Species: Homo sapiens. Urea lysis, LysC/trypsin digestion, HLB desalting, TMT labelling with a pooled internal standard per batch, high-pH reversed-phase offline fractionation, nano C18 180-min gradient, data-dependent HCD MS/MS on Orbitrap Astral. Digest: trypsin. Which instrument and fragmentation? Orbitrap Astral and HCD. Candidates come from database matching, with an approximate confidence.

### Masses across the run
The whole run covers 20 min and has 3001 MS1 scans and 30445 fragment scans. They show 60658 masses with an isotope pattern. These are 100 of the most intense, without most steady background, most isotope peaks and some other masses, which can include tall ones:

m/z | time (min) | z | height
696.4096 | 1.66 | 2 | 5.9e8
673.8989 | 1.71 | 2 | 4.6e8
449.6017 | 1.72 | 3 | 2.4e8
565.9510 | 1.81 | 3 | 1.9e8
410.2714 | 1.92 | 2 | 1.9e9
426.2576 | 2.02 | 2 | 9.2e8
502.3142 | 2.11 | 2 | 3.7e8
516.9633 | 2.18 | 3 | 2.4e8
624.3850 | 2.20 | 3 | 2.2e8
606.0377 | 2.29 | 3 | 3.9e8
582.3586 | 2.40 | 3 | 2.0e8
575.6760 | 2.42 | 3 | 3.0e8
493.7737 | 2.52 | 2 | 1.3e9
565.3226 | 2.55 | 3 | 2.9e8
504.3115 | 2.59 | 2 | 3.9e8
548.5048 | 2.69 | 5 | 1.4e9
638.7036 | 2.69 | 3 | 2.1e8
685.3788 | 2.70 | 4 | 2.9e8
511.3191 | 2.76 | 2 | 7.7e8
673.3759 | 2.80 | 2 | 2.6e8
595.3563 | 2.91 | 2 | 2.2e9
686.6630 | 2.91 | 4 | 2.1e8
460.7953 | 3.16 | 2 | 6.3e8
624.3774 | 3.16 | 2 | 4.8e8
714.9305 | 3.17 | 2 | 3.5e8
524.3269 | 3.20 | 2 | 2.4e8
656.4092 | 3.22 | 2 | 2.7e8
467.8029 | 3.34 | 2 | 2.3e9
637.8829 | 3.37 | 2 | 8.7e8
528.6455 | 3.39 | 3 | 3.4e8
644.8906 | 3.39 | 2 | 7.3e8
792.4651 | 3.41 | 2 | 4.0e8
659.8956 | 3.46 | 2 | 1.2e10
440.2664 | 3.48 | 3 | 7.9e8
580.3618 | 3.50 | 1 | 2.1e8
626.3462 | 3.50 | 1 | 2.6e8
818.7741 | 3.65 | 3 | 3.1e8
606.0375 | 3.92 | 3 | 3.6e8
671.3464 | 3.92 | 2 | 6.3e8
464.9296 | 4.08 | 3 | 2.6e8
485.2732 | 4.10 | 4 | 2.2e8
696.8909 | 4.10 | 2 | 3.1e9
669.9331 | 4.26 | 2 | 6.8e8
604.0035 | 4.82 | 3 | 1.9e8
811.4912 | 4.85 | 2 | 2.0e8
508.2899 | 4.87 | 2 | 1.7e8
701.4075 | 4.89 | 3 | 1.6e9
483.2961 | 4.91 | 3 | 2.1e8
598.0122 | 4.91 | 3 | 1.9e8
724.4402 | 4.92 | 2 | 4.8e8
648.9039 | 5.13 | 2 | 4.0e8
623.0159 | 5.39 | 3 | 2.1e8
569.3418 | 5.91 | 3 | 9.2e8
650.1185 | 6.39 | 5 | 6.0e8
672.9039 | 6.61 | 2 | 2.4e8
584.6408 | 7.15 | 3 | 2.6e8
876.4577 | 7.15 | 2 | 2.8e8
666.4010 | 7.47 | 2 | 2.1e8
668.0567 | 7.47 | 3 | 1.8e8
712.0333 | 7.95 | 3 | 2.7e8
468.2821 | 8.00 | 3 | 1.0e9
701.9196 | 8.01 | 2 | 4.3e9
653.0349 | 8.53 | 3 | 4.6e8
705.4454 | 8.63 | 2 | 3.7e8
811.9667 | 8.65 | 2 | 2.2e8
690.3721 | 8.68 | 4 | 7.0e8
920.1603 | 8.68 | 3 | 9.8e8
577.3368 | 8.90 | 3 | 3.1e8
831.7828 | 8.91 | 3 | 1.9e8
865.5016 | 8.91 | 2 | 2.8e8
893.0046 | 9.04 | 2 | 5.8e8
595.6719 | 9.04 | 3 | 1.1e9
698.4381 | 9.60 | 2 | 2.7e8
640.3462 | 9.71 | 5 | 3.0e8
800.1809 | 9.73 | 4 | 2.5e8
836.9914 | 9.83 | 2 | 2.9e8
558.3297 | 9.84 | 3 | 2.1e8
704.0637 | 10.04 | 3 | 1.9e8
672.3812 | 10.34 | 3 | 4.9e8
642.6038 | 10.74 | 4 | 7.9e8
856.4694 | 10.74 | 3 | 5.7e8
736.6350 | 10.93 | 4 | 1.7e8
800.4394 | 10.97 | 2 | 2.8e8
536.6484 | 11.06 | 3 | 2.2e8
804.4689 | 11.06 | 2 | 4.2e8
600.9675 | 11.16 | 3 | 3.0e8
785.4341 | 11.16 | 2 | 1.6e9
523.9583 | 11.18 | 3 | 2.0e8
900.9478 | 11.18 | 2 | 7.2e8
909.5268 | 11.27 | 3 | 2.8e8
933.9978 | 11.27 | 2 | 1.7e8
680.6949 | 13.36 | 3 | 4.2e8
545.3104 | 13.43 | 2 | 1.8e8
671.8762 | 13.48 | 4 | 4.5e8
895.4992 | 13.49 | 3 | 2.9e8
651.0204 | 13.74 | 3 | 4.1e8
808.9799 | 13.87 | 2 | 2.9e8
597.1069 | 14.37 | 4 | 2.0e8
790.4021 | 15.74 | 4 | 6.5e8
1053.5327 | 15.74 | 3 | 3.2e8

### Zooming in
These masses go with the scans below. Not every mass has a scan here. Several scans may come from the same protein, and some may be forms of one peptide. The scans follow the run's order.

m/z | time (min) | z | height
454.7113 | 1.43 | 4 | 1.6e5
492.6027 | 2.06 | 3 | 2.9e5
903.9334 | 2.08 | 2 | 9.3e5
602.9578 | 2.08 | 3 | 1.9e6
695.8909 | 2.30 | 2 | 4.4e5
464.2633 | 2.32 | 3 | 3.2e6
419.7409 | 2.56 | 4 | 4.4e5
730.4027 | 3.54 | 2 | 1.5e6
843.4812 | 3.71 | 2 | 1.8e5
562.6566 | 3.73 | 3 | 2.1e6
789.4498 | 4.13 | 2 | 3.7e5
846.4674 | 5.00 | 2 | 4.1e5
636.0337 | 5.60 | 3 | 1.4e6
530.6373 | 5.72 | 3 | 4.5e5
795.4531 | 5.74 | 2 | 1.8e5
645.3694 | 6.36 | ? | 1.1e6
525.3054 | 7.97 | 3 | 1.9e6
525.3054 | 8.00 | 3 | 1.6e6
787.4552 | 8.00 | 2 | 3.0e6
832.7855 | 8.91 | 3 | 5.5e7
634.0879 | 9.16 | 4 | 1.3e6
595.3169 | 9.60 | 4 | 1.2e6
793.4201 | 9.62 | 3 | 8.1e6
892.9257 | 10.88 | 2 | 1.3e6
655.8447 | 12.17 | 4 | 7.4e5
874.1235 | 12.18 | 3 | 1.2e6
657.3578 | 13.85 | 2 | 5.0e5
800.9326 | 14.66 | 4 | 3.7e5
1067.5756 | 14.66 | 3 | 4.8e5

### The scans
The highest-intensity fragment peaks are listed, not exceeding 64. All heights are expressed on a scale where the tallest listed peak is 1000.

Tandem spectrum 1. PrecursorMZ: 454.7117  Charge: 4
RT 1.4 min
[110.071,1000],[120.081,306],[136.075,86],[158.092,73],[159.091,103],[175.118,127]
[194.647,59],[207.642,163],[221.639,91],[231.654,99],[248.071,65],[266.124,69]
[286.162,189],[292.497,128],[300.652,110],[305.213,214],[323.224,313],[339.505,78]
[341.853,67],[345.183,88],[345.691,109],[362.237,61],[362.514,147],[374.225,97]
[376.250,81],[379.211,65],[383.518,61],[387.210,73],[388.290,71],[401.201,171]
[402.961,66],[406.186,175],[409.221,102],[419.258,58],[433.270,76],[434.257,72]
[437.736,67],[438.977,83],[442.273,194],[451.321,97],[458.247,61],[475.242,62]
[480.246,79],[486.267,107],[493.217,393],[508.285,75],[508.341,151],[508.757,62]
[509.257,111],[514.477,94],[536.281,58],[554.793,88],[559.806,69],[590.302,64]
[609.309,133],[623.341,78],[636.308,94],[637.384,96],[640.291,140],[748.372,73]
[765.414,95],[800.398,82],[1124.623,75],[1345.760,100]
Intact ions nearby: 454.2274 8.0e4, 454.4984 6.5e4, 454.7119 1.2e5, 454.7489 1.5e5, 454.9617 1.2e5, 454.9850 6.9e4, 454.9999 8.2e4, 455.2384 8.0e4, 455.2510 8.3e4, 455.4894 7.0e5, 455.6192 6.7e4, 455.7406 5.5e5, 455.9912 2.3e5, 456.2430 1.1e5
Ion assignments:
y1+ 175.118
y3+ 406.186
y4+ 493.217
y5+ 640.291
b1+ 442.273
b1++ 221.639
b3+ 765.414
b5++ 508.757
b5+++ 339.505
y1-NH3+ 158.092
imm H 110.071
imm F 120.081
imm W 159.091
whole tag 305.213
Candidates, best first:
  (+304.21)-HWHHNC(+57.02)FSC(+57.02)AR	confident
Protein: Four and a half LIM domains protein 3 (FHL3, Q13643)

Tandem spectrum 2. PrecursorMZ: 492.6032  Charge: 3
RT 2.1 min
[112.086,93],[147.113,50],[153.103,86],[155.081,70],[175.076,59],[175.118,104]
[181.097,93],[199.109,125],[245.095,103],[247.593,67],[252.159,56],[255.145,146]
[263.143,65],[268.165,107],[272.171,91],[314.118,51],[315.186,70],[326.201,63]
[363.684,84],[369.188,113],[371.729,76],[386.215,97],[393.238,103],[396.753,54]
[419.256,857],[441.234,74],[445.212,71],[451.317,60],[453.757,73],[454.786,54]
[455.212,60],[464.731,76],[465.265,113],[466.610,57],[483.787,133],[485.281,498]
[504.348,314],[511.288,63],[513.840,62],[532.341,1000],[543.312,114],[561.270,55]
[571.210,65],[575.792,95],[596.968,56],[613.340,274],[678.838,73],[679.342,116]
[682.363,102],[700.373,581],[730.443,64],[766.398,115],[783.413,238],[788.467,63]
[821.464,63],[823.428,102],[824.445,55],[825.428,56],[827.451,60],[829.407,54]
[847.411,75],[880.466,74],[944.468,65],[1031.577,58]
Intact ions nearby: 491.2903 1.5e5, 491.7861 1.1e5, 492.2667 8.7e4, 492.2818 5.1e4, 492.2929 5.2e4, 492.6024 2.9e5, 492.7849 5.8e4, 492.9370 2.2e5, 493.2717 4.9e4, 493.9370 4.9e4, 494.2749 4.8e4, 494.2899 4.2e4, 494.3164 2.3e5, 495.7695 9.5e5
Ion assignments:
y1+ 175.118
y2+ 272.171
y3+ 386.215
y4+ 485.281
y5+ 613.340
y6+ 700.373
y7+ 847.411
y8+ 944.468
b1+ 419.256
b2+ 532.341
y2-NH3+ 255.145
y3-NH3+ 369.188
y6-H2O+ 682.363
y7-CH4SO+ 783.413
y7-H2O+ 829.407
y8-CH4SO+ 880.466
a2+ 504.348
int(PM(+15.99)) 245.095
int(IPM(+15.99)S) 445.212
imm R-NH3 112.086
Candidates, best first:
  (+304.21)-NIPM(+15.99)SQVNPR	fairly confident
  (+304.21)-NIP(+15.99)MSQVNPR	doubtful
These differ only in where the modification sits.
Protein: Sodium/potassium-transporting ATPase subunit alpha-2 (ATP1A2, P50993)

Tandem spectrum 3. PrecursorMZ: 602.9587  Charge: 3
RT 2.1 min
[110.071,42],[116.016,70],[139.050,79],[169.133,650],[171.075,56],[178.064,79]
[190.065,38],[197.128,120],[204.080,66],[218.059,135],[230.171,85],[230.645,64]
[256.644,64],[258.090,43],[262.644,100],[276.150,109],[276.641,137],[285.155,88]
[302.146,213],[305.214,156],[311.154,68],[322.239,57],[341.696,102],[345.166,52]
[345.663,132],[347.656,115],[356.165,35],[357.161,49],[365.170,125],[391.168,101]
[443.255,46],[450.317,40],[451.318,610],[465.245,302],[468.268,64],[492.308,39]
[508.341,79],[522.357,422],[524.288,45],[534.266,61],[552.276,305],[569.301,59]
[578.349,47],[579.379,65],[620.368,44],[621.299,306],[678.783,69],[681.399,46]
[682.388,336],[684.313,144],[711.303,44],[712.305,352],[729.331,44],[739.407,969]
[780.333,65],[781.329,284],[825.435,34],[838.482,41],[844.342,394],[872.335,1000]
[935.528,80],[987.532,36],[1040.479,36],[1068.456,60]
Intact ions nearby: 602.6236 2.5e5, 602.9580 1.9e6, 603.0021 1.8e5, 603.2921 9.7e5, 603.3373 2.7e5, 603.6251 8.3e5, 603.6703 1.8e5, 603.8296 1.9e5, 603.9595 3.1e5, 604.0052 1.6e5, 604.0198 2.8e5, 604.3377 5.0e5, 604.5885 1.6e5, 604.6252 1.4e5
Ion assignments:
y1+ 451.318
y2+ 522.357
y3+ 682.388
y3++ 341.696
y4+ 739.407
y5+ 838.482
y6+ 935.528
y6++ 468.268
b1+ 465.245
b2+ 552.276
b3+ 712.305
b4+ 872.335
b6+ 1068.456
b2-H2O+ 534.266
a3+ 684.313
a4+ 844.342
int(PV-CO) 169.133
int(GC(+57.02)-CO) 190.065
int(PV) 197.128
int(GC(+57.02)) 218.059
int(C(+57.02)P) 258.090
int(C(+57.02)PV) 357.161
whole tag 305.214
Candidates, best first:
  (+304.21)-C(+57.02)SC(+57.02)C(+57.02)PVGC(+57.02)AK(+304.21)	confident
Protein: Metallothionein-1E (MT1E, P04732) (or a close relative)

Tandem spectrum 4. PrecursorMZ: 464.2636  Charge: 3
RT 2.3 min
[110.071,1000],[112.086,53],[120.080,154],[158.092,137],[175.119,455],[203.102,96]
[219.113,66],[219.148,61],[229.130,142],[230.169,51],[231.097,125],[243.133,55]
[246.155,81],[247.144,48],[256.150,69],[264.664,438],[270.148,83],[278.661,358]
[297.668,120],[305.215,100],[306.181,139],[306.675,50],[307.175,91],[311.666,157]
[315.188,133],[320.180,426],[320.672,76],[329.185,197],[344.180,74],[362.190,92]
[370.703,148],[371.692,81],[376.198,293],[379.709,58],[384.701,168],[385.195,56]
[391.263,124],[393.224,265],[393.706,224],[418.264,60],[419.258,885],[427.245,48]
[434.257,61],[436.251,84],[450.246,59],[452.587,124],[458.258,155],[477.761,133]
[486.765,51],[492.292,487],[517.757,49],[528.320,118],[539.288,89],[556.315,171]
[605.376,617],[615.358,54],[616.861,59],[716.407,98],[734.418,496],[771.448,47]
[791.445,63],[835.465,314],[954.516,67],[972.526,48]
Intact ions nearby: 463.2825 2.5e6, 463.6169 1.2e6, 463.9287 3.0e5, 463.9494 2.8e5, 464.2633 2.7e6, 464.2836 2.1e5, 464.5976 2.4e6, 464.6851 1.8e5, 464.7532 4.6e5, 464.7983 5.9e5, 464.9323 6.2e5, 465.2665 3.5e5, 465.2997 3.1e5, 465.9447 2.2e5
Ion assignments:
y1+ 175.119
y2+ 246.155
y3+ 393.224
y4+ 492.292
y5+ 605.376
y6+ 734.418
y7+ 835.465
y8+ 972.526
y8++ 486.765
b1+ 419.258
b2+ 556.315
b2++ 278.661
b3++ 329.185
b4++ 393.706
b5++ 450.246
y1-NH3+ 158.092
y2-NH3+ 229.130
y3-NH3+ 376.198
y6-H2O+ 716.407
y8-H2O+ 954.516
y8-H2O++ 477.761
b2-NH3+ 539.288
b2-NH3++ 270.148
b3-H2O++ 320.180
b3-NH3++ 320.672
b4-H2O++ 384.701
b4-NH3++ 385.195
a1+ 391.263
a2+ 528.320
precursor-H2O+++ 458.258
int(TE-CO) 203.102
int(FA) 219.113
int(VF-CO) 219.148
int(TE) 231.097
int(EI) 243.133
int(VF) 247.144
int(TEI) 344.180
imm H 110.071
imm R-NH3 112.086
imm F 120.080
whole tag 305.215
Candidates, best first:
  (+304.21)-NHTEIVFAR	confident
Protein: Sodium/potassium-transporting ATPase subunit alpha-2 (ATP1A2, P50993) (or a close relative)

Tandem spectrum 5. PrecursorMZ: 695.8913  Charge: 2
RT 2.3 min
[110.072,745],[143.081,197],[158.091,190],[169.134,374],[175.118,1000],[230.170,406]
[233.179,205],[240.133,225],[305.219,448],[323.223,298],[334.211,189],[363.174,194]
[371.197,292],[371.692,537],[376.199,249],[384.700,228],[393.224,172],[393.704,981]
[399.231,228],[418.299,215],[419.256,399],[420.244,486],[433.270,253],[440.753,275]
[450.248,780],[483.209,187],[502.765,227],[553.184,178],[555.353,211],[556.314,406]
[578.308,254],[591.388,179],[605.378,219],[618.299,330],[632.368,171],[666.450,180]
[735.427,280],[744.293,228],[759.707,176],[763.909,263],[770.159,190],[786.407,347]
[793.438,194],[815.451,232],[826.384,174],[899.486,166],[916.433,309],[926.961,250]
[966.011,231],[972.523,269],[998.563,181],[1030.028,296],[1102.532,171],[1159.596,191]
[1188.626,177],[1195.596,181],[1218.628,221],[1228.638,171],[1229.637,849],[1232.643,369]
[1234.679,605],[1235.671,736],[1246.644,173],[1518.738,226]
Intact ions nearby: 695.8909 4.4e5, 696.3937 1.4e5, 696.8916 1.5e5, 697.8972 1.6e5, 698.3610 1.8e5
The same neutral mass as scan 4, at another charge and at about the same time. The peaks in common include that scan's b1+, b2+, b4++, b5++, y1+, y3+, y5+ and y8+.
Ion assignments:
y1+ 175.118
y3+ 393.224
y5+ 605.378
y8+ 972.523
b1+ 419.256
b2+ 556.314
b4+ 786.407
b4++ 393.704
b5+ 899.486
b5++ 450.248
b6+ 998.563
y1-NH3+ 158.091
y3-NH3+ 376.199
b4-H2O++ 384.700
imm H 110.072
Candidates, best first:
  (+304.21)-NHTEIVFAR	confident
Protein: Sodium/potassium-transporting ATPase subunit alpha-2 (ATP1A2, P50993) (or a close relative)

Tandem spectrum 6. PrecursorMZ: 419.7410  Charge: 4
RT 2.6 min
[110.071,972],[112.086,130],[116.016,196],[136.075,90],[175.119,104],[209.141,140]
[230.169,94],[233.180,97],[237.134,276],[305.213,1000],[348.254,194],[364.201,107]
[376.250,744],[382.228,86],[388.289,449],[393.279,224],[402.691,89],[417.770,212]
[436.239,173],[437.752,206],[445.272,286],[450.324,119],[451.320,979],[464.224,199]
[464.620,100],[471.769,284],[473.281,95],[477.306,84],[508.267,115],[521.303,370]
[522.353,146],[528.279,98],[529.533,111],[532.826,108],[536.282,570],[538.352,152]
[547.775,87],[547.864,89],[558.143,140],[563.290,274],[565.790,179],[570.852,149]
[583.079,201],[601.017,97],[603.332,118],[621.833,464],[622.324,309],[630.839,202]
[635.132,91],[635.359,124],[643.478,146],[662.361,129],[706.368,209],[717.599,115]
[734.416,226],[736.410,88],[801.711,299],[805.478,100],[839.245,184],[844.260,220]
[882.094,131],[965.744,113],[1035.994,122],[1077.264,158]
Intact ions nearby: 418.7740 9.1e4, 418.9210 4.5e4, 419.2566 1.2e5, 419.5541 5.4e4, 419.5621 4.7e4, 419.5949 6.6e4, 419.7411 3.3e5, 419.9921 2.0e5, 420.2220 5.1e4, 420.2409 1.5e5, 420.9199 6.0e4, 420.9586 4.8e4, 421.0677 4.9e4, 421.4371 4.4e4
Ion assignments:
y1+ 451.320
y5+ 805.478
y6++ 471.769
y7++ 521.303
b1+ 376.250
b2+ 536.282
b3+ 635.359
b4+ 734.416
b5++ 436.239
b7++ 508.267
b8-H2O++ 547.775
a1+ 348.254
imm H 110.071
whole tag 305.213
Candidates, best first:
  (+304.21)-AC(+57.02)VVHGSD(-18.01)LK(+304.21)	leaning
  (+304.21)-AC(+57.02)VVHGS(-18.01)DLK(+304.21)	doubtful
These differ only in where the modification sits.
Protein: Sodium/potassium-transporting ATPase subunit alpha-2 (ATP1A2, P50993) (or a close relative)

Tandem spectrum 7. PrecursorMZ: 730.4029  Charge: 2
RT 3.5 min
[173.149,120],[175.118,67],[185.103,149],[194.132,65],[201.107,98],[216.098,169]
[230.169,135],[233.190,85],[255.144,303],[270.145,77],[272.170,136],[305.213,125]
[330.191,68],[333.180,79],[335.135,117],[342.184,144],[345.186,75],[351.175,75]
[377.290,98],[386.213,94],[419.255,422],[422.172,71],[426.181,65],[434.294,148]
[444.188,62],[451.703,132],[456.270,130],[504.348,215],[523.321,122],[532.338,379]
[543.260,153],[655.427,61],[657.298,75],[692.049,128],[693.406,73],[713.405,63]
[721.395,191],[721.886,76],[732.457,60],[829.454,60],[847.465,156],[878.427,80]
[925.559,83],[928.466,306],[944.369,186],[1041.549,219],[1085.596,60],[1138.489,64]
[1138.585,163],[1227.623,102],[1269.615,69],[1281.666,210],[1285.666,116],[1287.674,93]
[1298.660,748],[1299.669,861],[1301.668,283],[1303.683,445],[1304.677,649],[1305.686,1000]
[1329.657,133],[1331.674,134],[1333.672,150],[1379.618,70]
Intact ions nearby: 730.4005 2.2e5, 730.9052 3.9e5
Compared with scan 2, the neutral mass is about 16.00 Da lighter. The peaks in common include that scan's b1+, b2+, y1+, y2+ and y3+. Shifted by that mass: that scan's y8+ to 928.466.
Ion assignments:
y1+ 175.118
y2+ 272.170
y3+ 386.213
y8+ 928.466
y9+ 1041.549
b1+ 419.255
b2+ 532.338
b5+ 847.465
y2-NH3+ 255.144
b5-H2O+ 829.454
a2+ 504.348
precursor-H2O++ 721.395
precursor-NH3++ 721.886
int(IPM) 342.184
int(PMSQ) 444.188
int(PMSQV) 543.260
int(PMSQVN) 657.298
whole tag 305.213
Candidates, best first:
  (+304.21)-NIPMSQVNPR	confident
Protein: Sodium/potassium-transporting ATPase subunit alpha-2 (ATP1A2, P50993)

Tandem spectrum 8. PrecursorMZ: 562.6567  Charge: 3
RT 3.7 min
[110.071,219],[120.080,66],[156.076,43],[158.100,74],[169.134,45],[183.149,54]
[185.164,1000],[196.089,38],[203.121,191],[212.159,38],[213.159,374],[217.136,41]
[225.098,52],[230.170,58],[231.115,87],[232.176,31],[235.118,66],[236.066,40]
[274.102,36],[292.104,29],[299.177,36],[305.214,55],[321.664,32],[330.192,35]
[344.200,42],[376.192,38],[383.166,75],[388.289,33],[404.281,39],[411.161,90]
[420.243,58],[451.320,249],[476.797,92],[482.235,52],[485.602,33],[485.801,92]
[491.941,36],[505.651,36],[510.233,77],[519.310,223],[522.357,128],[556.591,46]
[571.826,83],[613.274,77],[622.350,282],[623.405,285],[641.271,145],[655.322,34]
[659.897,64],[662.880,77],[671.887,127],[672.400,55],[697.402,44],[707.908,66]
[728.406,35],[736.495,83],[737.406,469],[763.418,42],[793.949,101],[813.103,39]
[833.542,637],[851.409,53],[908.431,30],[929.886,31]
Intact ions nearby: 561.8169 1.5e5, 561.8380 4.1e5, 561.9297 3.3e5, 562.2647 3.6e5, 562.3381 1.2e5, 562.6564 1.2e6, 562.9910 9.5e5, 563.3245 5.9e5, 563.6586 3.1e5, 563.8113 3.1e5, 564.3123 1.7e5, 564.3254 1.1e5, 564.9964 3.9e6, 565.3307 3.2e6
Ion assignments:
y1+ 451.320
y2+ 522.357
y3+ 623.405
y4+ 736.495
y5+ 833.542
y6++ 485.801
y8++ 571.826
y9++ 622.350
y10++ 671.887
y11++ 737.406
y11+++ 491.941
y12++ 793.949
b2+ 213.159
b3+ 344.200
y6-H2O++ 476.797
y10-H2O++ 662.880
y11-H2O++ 728.406
a2+ 185.164
int(MV-CO) 203.121
int(MV) 231.115
int(HP) 235.118
int(TGD) 274.102
int(TGDH) 411.161
imm H 110.071
whole tag 305.214
Candidates, best first:
  VIMVTGDHPITAK(+304.21)	confident
Protein: Sodium/potassium-transporting ATPase subunit alpha-2 (ATP1A2, P50993) (or a close relative)

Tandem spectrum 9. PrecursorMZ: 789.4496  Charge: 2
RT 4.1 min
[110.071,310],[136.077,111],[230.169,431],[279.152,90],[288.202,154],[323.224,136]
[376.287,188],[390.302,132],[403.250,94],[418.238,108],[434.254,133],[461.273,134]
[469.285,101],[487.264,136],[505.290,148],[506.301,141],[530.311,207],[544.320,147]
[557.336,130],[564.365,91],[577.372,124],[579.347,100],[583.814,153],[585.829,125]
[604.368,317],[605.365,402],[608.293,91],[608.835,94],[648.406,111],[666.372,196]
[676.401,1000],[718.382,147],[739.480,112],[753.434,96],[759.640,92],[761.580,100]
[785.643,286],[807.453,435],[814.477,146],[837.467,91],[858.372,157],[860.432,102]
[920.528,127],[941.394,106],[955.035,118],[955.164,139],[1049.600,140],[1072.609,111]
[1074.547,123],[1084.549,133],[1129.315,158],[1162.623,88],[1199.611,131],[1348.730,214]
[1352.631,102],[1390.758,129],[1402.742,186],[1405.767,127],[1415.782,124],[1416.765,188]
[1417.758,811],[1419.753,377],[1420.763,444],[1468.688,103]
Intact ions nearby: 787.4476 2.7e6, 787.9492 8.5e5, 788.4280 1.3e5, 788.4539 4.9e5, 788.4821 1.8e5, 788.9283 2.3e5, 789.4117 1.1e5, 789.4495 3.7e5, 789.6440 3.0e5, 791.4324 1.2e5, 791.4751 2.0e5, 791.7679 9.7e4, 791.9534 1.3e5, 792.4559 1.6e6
Ion assignments:
y2+ 288.202
y4+ 530.311
y9+ 1072.609
b5+ 807.453
b6+ 920.528
y7-NH3++ 434.254
a3+ 579.347
Candidates, best first:
  (+304.21)-SNTSLLQQNLR	fairly confident
Protein: Dedicator of cytokinesis protein 1 (DOCK1, Q14185)

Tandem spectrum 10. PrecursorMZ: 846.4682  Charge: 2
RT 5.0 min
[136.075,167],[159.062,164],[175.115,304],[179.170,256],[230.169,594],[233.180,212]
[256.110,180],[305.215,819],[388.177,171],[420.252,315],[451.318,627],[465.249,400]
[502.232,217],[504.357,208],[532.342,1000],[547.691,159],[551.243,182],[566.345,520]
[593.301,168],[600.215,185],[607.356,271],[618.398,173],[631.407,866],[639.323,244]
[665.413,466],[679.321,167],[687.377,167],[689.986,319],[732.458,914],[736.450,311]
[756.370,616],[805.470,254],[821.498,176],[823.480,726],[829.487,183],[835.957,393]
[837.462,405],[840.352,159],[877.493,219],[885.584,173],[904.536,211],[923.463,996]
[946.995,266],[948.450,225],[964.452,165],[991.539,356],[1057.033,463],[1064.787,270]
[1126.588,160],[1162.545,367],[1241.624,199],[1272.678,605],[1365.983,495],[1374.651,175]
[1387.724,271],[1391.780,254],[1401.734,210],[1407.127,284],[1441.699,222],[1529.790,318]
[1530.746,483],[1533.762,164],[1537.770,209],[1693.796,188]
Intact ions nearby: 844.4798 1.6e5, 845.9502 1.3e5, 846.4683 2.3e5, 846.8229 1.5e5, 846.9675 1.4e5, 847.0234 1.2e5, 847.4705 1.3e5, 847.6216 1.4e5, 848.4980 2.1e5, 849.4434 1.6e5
Ion assignments:
y1+ 451.318
y2+ 566.345
y3+ 665.413
y4+ 736.450
y5+ 823.480
b1+ 465.249
b2+ 593.301
b3+ 756.370
b7+ 1126.588
b8+ 1241.624
y5-H2O+ 805.470
precursor-H2O++ 837.462
imm Y 136.075
whole tag 305.215
Candidates, best first:
  (+304.21)-C(+57.02)QYISAVDK(+304.21)	confident
Protein: Dual E2 ubiquitin-conjugating enzyme/E3 ubiquitin-protein ligase BIRC6 (BIRC6, Q9NR09)

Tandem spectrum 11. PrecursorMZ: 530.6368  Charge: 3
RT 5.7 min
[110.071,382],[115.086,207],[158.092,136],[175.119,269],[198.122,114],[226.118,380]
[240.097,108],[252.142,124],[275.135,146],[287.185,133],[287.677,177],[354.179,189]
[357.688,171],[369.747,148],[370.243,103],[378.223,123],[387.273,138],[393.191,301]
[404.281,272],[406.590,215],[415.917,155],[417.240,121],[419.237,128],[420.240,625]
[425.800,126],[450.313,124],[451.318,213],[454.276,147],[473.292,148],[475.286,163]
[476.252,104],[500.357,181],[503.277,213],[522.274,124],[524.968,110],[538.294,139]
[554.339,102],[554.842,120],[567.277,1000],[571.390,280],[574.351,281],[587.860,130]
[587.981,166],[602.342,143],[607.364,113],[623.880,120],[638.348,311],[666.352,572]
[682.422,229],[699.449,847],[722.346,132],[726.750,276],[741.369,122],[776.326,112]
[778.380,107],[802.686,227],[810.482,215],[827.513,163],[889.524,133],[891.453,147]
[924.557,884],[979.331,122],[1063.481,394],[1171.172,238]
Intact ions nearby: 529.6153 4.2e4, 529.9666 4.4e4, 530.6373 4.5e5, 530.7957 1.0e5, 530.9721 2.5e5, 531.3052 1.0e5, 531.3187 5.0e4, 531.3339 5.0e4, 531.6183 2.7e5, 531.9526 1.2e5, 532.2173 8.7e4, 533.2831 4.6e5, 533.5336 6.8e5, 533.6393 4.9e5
Ion assignments:
y1+ 175.119
y3+ 387.273
y4+ 500.357
y5+ 571.390
y6+ 699.449
y7+ 827.513
y8+ 924.557
b1+ 420.240
b2+ 567.277
b3+ 666.352
b5+ 891.453
y1-NH3+ 158.092
y3-NH3+ 370.243
y6-NH3+ 682.422
y7-NH3+ 810.482
y8-NH3++ 454.276
b2-CH4SO+ 503.277
a3+ 638.348
precursor-NH3+++ 524.968
int(PQ-CO) 198.122
int(PQ) 226.118
int(PQQ) 354.179
Candidates, best first:
  (+304.21)-N(+0.98)M(+15.99)VPQQALVIR	confident
Protein: Sodium/potassium-transporting ATPase subunit alpha-2 (ATP1A2, P50993) (or a close relative)

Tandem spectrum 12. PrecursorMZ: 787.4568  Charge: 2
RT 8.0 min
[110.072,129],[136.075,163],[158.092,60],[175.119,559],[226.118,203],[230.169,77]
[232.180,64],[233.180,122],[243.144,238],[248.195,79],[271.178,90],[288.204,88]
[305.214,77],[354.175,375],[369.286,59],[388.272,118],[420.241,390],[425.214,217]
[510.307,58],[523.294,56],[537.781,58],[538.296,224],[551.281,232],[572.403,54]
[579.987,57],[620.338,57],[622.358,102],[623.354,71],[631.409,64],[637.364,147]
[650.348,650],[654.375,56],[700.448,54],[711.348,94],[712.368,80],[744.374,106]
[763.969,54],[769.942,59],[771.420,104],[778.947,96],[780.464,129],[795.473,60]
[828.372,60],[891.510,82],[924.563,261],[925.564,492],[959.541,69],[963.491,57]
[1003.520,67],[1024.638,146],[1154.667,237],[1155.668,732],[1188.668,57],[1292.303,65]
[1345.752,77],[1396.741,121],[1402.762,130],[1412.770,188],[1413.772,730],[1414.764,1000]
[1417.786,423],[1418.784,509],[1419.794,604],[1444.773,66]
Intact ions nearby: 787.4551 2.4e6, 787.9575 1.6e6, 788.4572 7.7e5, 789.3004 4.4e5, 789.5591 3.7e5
Relative to scan 11, the neutral mass is about 15.99 Da lighter. The peaks in common include that scan's b1+, y1+ and y8+. Moved by the same mass: that scan's b2+ to 551.281, b3+ to 650.348.
Ion assignments:
y1+ 175.119
y2+ 288.204
y8+ 924.563
y10+ 1154.667
b1+ 420.241
b2+ 551.281
b3+ 650.348
b6+ 1003.520
y1-NH3+ 158.092
y2-NH3+ 271.178
a3+ 622.358
precursor-NH3++ 778.947
int(PQQ) 354.175
int(PQQA) 425.214
int(PQQAL) 538.296
int(PQQALV) 637.364
whole tag 305.214
Candidates, best first:
  (+304.21)-N(+0.98)MVPQQALVIR	confident
Protein: Sodium/potassium-transporting ATPase subunit alpha-2 (ATP1A2, P50993) (or a close relative)

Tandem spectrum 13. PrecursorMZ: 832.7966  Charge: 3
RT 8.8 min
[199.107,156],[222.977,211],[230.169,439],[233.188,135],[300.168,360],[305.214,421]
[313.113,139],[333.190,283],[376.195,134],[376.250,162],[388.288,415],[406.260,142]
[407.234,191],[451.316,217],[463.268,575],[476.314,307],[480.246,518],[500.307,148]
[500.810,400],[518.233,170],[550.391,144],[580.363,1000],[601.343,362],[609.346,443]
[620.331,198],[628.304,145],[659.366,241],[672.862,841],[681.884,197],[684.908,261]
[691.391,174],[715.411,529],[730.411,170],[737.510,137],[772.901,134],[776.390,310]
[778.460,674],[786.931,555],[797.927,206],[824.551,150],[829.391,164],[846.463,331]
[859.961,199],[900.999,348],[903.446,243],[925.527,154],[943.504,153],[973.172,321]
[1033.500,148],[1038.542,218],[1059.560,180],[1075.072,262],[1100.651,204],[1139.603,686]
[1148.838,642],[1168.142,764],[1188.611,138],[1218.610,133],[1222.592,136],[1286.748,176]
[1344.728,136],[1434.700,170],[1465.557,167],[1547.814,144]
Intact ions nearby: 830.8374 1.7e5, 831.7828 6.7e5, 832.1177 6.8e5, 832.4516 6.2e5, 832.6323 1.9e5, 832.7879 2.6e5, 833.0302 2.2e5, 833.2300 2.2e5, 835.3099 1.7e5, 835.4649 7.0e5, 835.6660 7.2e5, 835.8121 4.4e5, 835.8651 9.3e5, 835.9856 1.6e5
Ion assignments:
y1+ 451.316
y2+ 580.363
y4+ 778.460
y5+ 925.527
y5++ 463.268
b1+ 737.510
b3++ 500.307
b4+ 1100.651
b6+ 1344.728
b6++ 672.862
b9++ 859.961
whole tag 305.214
Candidates, best first:
  (+304.21)-K(+304.21)FDTDELNFPTEK(+304.21)	confident
Protein: Sodium/potassium-transporting ATPase subunit alpha-2 (ATP1A2, P50993)

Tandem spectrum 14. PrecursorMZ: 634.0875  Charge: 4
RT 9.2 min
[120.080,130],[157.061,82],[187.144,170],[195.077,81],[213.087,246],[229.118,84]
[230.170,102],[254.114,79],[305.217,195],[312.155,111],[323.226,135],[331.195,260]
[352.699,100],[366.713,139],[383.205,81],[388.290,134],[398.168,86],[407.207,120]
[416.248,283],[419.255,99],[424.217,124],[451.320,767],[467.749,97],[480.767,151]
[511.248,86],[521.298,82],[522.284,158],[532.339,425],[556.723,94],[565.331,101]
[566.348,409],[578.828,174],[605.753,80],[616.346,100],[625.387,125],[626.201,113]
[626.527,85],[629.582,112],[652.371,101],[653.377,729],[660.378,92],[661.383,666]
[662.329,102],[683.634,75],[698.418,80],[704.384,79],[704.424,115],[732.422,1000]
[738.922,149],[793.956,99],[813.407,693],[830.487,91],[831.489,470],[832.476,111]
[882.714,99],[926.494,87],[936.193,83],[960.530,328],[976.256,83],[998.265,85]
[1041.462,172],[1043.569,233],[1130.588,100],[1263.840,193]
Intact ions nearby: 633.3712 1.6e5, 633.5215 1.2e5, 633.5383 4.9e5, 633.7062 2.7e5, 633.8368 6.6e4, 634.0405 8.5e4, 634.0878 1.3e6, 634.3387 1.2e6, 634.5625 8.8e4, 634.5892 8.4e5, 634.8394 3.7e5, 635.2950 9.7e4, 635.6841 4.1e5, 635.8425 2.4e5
Ion assignments:
y1+ 451.320
y2+ 566.348
y3+ 653.377
y4+ 813.407
y4++ 407.207
y5+ 926.494
b1+ 419.255
b2+ 532.339
b3+ 661.383
b4+ 732.422
b5+ 831.489
b6+ 960.530
b7-H2O+ 1043.569
a4+ 704.424
precursor-H2O++++ 629.582
int(VE) 229.118
Candidates, best first:
  (+304.21)-NLEAVETLGSTSTIC(+57.02)SDK(+304.21)	confident
Protein: Sodium/potassium-transporting ATPase subunit alpha-2 (ATP1A2, P50993) (or a close relative)

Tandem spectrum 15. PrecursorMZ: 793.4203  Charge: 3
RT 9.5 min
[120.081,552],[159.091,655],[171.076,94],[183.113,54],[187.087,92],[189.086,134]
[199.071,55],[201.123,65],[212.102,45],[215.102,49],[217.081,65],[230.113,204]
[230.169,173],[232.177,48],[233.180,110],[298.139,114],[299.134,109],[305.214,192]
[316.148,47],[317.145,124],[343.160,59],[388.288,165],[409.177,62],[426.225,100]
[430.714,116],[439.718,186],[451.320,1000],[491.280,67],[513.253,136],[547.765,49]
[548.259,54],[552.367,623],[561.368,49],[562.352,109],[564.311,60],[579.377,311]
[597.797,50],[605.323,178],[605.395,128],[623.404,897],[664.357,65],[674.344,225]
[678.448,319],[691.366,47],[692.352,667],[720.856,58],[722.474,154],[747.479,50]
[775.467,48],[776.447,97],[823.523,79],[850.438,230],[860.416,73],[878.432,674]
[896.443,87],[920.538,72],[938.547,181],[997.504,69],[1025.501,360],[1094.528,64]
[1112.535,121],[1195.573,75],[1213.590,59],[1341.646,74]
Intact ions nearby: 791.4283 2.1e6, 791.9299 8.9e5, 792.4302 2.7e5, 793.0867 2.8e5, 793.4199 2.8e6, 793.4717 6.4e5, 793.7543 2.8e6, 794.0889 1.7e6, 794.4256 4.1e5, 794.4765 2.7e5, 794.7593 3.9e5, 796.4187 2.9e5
Ion assignments:
y1+ 451.320
y2+ 552.367
y3+ 623.404
y4+ 722.474
y5+ 823.523
y6+ 938.547
b2+ 491.280
b3+ 605.323
b4+ 692.352
b5+ 878.432
b6+ 1025.501
b7+ 1112.535
b8+ 1213.590
b9+ 1341.646
y3-H2O+ 605.395
y6-H2O+ 920.538
b4-H2O+ 674.344
b5-H2O+ 860.416
b7-H2O+ 1094.528
b8-H2O+ 1195.573
a4+ 664.357
a5+ 850.438
a6+ 997.504
int(ST-H2O) 171.076
int(TV-H2O) 183.113
int(ST) 189.086
int(DT-H2O) 199.071
int(TV) 201.123
int(TQ-H2O) 212.102
int(VD) 215.102
int(DT) 217.081
int(TQ) 230.113
int(VDT-H2O) 298.139
int(STQ-H2O) 299.134
int(VDT) 316.148
int(STQ) 317.145
int(QVD) 343.160
imm F 120.081
imm W 159.091
whole tag 305.214
Candidates, best first:
  (+304.21)-GENSWFSTQVDTVATK(+304.21)	confident
Protein: Amino acid transporter heavy chain SLC3A2 (SLC3A2, P08195)

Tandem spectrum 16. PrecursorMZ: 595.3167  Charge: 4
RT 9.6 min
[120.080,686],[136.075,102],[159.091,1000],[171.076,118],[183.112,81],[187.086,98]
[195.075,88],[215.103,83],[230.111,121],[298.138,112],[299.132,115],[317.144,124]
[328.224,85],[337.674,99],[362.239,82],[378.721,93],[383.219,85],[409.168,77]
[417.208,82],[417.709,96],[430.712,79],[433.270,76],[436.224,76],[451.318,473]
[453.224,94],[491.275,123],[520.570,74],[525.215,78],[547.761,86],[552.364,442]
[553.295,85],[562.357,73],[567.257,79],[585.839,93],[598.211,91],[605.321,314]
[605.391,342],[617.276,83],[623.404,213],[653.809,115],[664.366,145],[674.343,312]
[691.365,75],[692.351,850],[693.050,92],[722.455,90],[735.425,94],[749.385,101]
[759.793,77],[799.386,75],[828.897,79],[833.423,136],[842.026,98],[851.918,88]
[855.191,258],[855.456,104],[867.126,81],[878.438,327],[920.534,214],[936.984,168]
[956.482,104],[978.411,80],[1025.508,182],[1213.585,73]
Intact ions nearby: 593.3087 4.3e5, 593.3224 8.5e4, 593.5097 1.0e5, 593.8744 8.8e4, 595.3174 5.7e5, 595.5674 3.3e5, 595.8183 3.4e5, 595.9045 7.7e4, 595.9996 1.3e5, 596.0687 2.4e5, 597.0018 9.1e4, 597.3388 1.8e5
The same neutral mass as scan 15, in a different charge state and at about the same time. Recurring here: scan 15's b3+, b4+, b5+, b6+, b8+, y1+, y2+ and y3+.
Ion assignments:
y1+ 451.318
y2+ 552.364
y3+ 623.404
b1+ 362.239
b2+ 491.275
b3+ 605.321
b4+ 692.351
b5+ 878.438
b6+ 1025.508
b8+ 1213.585
y3-H2O+ 605.391
y6-H2O+ 920.534
b4-H2O+ 674.343
int(VD) 215.103
int(TQ) 230.111
int(STQ-H2O) 299.132
int(STQ) 317.144
imm F 120.080
imm W 159.091
Candidates, best first:
  (+304.21)-GENSWFSTQVDTVATK(+304.21)	confident
Protein: Amino acid transporter heavy chain SLC3A2 (SLC3A2, P08195)

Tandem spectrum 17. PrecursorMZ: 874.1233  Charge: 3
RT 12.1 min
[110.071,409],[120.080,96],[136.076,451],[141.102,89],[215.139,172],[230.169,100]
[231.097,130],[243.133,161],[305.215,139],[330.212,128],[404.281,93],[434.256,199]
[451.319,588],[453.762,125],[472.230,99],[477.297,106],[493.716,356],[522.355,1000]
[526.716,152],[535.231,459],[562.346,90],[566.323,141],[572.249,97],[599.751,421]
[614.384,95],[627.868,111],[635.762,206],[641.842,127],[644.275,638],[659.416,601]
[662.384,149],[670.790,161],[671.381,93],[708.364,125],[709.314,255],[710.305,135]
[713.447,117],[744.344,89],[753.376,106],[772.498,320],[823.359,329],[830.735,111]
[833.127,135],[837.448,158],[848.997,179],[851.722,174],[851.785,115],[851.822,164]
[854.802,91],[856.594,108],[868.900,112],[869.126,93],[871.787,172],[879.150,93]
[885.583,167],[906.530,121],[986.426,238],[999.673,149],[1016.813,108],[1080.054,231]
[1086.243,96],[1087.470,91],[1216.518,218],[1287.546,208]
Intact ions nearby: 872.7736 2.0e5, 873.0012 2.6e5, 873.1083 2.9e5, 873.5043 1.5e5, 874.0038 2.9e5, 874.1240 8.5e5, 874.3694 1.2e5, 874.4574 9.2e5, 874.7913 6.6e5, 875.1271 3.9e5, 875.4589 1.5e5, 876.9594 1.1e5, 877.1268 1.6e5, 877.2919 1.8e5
Ion assignments:
y1+ 451.319
y2+ 522.355
y3+ 659.416
y3++ 330.212
y4+ 772.498
y5+ 885.583
b1+ 434.256
b3+ 709.314
b4+ 823.359
b5+ 986.426
b6+ 1087.470
b7+ 1216.518
b8+ 1287.546
int(TL) 215.139
int(TE) 231.097
imm H 110.071
imm Y 136.076
whole tag 305.215
Candidates, best first:
  (+304.21)-EC(+57.02)DNYTEAAYTLLLHAK(+304.21)	confident
Protein: Dedicator of cytokinesis protein 1 (DOCK1, Q14185)

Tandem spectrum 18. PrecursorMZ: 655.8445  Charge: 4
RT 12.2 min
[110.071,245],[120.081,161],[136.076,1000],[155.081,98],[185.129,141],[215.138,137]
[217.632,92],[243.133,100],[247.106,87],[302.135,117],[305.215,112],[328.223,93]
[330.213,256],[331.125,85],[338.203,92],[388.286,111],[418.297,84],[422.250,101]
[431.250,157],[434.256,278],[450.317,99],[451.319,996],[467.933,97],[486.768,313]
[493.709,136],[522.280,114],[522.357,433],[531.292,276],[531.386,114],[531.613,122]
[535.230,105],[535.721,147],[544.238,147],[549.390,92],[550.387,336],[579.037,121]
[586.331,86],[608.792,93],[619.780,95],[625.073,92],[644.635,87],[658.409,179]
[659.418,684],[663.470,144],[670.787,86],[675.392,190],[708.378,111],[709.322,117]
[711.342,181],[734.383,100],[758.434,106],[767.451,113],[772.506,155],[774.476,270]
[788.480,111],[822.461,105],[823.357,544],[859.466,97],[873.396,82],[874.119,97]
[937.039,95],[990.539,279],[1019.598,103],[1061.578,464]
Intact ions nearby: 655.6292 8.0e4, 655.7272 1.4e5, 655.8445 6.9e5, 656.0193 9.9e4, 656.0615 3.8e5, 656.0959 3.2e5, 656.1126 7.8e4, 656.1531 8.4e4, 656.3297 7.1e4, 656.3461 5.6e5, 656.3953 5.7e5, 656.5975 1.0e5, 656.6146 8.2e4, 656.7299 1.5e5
The same neutral mass as scan 17, in a different charge state and at about the same time. Recurring here: that scan's b1+, b3+, b4+, y1+, y2+, y3+, y3++ and y4+.
Ion assignments:
y1+ 451.319
y2+ 522.357
y3+ 659.418
y3++ 330.213
y4+ 772.506
y11++ 767.451
b1+ 434.256
b3+ 709.322
b4+ 823.357
y9-H2O++ 658.409
y11-H2O++ 758.434
precursor+++ 874.119
int(TL) 215.138
int(TEA) 302.135
int(TLL) 328.223
imm H 110.071
imm Y 136.076
whole tag 305.215
Candidates, best first:
  (+304.21)-EC(+57.02)DNYTEAAYTLLLHAK(+304.21)	confident
Protein: Dedicator of cytokinesis protein 1 (DOCK1, Q14185)

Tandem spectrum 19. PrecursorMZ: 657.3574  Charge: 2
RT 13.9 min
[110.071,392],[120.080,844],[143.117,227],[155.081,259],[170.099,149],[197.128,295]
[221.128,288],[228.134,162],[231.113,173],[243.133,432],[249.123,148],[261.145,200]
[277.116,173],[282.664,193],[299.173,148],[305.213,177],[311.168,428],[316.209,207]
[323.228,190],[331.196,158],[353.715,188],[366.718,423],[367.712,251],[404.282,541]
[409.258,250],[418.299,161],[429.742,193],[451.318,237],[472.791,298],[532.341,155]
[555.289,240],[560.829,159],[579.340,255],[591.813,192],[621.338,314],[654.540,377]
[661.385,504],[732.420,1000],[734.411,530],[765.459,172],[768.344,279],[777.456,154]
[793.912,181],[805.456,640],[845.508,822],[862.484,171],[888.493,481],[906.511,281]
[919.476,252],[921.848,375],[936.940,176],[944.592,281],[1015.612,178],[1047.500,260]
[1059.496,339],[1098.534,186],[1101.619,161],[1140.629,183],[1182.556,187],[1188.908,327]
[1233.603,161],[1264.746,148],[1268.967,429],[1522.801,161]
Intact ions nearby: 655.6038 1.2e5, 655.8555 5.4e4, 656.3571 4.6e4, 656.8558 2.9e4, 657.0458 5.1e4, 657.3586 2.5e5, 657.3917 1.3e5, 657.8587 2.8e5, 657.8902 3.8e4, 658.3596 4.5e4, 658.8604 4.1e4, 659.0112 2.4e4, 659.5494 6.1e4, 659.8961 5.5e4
Ion assignments:
y2+ 261.145
b1+ 404.282
b3+ 621.338
b4+ 734.411
b5+ 805.456
b6+ 906.511
y2-H2O+ 243.133
b6-H2O+ 888.493
a5+ 777.456
imm F 120.080
whole tag 305.213
Candidates, best first:
  (+304.21)-VC(+57.02)GLATFEI	confident
Protein: Density-regulated protein (DENR, O43583)

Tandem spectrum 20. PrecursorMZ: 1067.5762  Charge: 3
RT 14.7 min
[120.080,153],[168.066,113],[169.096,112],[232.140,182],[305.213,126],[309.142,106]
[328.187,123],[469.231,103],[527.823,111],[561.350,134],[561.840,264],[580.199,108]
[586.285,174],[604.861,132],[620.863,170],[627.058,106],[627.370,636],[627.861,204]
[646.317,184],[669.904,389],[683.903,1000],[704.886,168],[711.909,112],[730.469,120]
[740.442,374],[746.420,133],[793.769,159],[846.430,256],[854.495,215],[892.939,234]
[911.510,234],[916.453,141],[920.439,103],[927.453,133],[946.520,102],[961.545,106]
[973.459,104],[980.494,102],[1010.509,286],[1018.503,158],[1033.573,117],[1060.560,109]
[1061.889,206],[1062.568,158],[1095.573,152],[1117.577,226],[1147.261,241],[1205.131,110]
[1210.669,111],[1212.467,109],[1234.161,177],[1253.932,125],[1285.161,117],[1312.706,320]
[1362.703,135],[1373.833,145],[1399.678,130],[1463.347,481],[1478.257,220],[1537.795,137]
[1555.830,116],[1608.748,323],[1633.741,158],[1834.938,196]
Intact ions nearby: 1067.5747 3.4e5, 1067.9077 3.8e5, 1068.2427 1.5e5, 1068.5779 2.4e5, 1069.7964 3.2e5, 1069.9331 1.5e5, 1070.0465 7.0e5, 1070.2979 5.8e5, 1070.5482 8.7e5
Ion assignments:
y2+ 232.140
y6+ 646.317
y8+ 846.430
y11+ 1117.577
y15+ 1608.748
y17+ 1834.938
b5++ 561.840
b6++ 627.370
b7++ 683.903
b8++ 740.442
b10++ 854.495
b13-H2O++ 1033.573
precursor-NH3+++ 1061.889
imm F 120.080
whole tag 305.213
Candidates, best first:
  (+304.21)-K(+304.21)QAADMILLDDNFASIVTGVEEGR	fairly confident
Protein: Sodium/potassium-transporting ATPase subunit alpha-2 (ATP1A2, P50993) (or a close relative)

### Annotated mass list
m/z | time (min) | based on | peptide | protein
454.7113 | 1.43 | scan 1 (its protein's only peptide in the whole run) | (+304.21)-HWHHNC(+57.02)FSC(+57.02)AR | FHL3 (rests on one peptide)
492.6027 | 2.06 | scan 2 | (+304.21)-NIPM(+15.99)SQVNPR (site uncertain) | ATP1A2
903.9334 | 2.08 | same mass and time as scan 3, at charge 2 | (+304.21)-C(+57.02)SC(+57.02)C(+57.02)PVGC(+57.02)AK(+304.21) | MT1E (or a close relative)
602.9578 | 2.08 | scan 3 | (+304.21)-C(+57.02)SC(+57.02)C(+57.02)PVGC(+57.02)AK(+304.21) | MT1E (or a close relative)
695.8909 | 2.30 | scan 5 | (+304.21)-NHTEIVFAR | ATP1A2 (or a close relative)
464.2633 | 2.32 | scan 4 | (+304.21)-NHTEIVFAR | ATP1A2 (or a close relative)
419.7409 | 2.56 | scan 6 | (+304.21)-AC(+57.02)VVHGSD(-18.01)LK(+304.21) (site uncertain) | ATP1A2 (or a close relative)
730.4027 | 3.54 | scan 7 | (+304.21)-NIPMSQVNPR | ATP1A2
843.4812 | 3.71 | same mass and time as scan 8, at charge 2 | VIMVTGDHPITAK(+304.21) | ATP1A2 (or a close relative)
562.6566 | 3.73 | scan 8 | VIMVTGDHPITAK(+304.21) | ATP1A2 (or a close relative)
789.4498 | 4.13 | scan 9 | (+304.21)-SNTSLLQQNLR | DOCK1
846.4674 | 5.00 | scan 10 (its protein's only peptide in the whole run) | (+304.21)-C(+57.02)QYISAVDK(+304.21) | BIRC6 (rests on one peptide)
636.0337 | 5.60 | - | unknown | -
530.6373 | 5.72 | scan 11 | (+304.21)-N(+0.98)M(+15.99)VPQQALVIR | ATP1A2 (or a close relative)
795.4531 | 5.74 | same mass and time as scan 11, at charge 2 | (+304.21)-N(+0.98)M(+15.99)VPQQALVIR | ATP1A2 (or a close relative)
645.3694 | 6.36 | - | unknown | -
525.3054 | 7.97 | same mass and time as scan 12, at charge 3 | (+304.21)-N(+0.98)MVPQQALVIR | ATP1A2 (or a close relative)
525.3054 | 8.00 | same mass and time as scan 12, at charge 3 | (+304.21)-N(+0.98)MVPQQALVIR | ATP1A2 (or a close relative)
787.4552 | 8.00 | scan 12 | (+304.21)-N(+0.98)MVPQQALVIR | ATP1A2 (or a close relative)
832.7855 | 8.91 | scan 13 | (+304.21)-K(+304.21)FDTDELNFPTEK(+304.21) | ATP1A2
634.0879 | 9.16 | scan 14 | (+304.21)-NLEAVETLGSTSTIC(+57.02)SDK(+304.21) | ATP1A2 (or a close relative)
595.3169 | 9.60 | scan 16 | (+304.21)-GENSWFSTQVDTVATK(+304.21) | SLC3A2
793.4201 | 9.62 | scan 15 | (+304.21)-GENSWFSTQVDTVATK(+304.21) | SLC3A2
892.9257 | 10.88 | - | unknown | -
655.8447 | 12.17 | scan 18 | (+304.21)-EC(+57.02)DNYTEAAYTLLLHAK(+304.21) | DOCK1
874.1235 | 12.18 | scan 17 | (+304.21)-EC(+57.02)DNYTEAAYTLLLHAK(+304.21) | DOCK1
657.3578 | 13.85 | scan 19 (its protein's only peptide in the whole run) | (+304.21)-VC(+57.02)GLATFEI | DENR (rests on one peptide)
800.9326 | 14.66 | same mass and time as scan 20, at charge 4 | (+304.21)-K(+304.21)QAADMILLDDNFASIVTGVEEGR | ATP1A2 (or a close relative)
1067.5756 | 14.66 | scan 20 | (+304.21)-K(+304.21)QAADMILLDDNFASIVTGVEEGR | ATP1A2 (or a close relative)

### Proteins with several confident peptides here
- Scans 2, 4, 5, 6, 7, 8, 11, 12, 13, 14 and 20: 8 peptides of Sodium/potassium-transporting ATPase subunit alpha-2 (ATP1A2, P50993). These scans cover residues 161-171, 358-375, 567-579, 610-622, 646-655, 659-668, 681-689 and 740-763 of its 1020 residues. 6 of the peptides could also come from a close relative.
- Scans 9, 17 and 18: 2 peptides of Dedicator of cytokinesis protein 1 (DOCK1, Q14185). These scans cover residues 627-637 and 1229-1245 of its 1865 residues.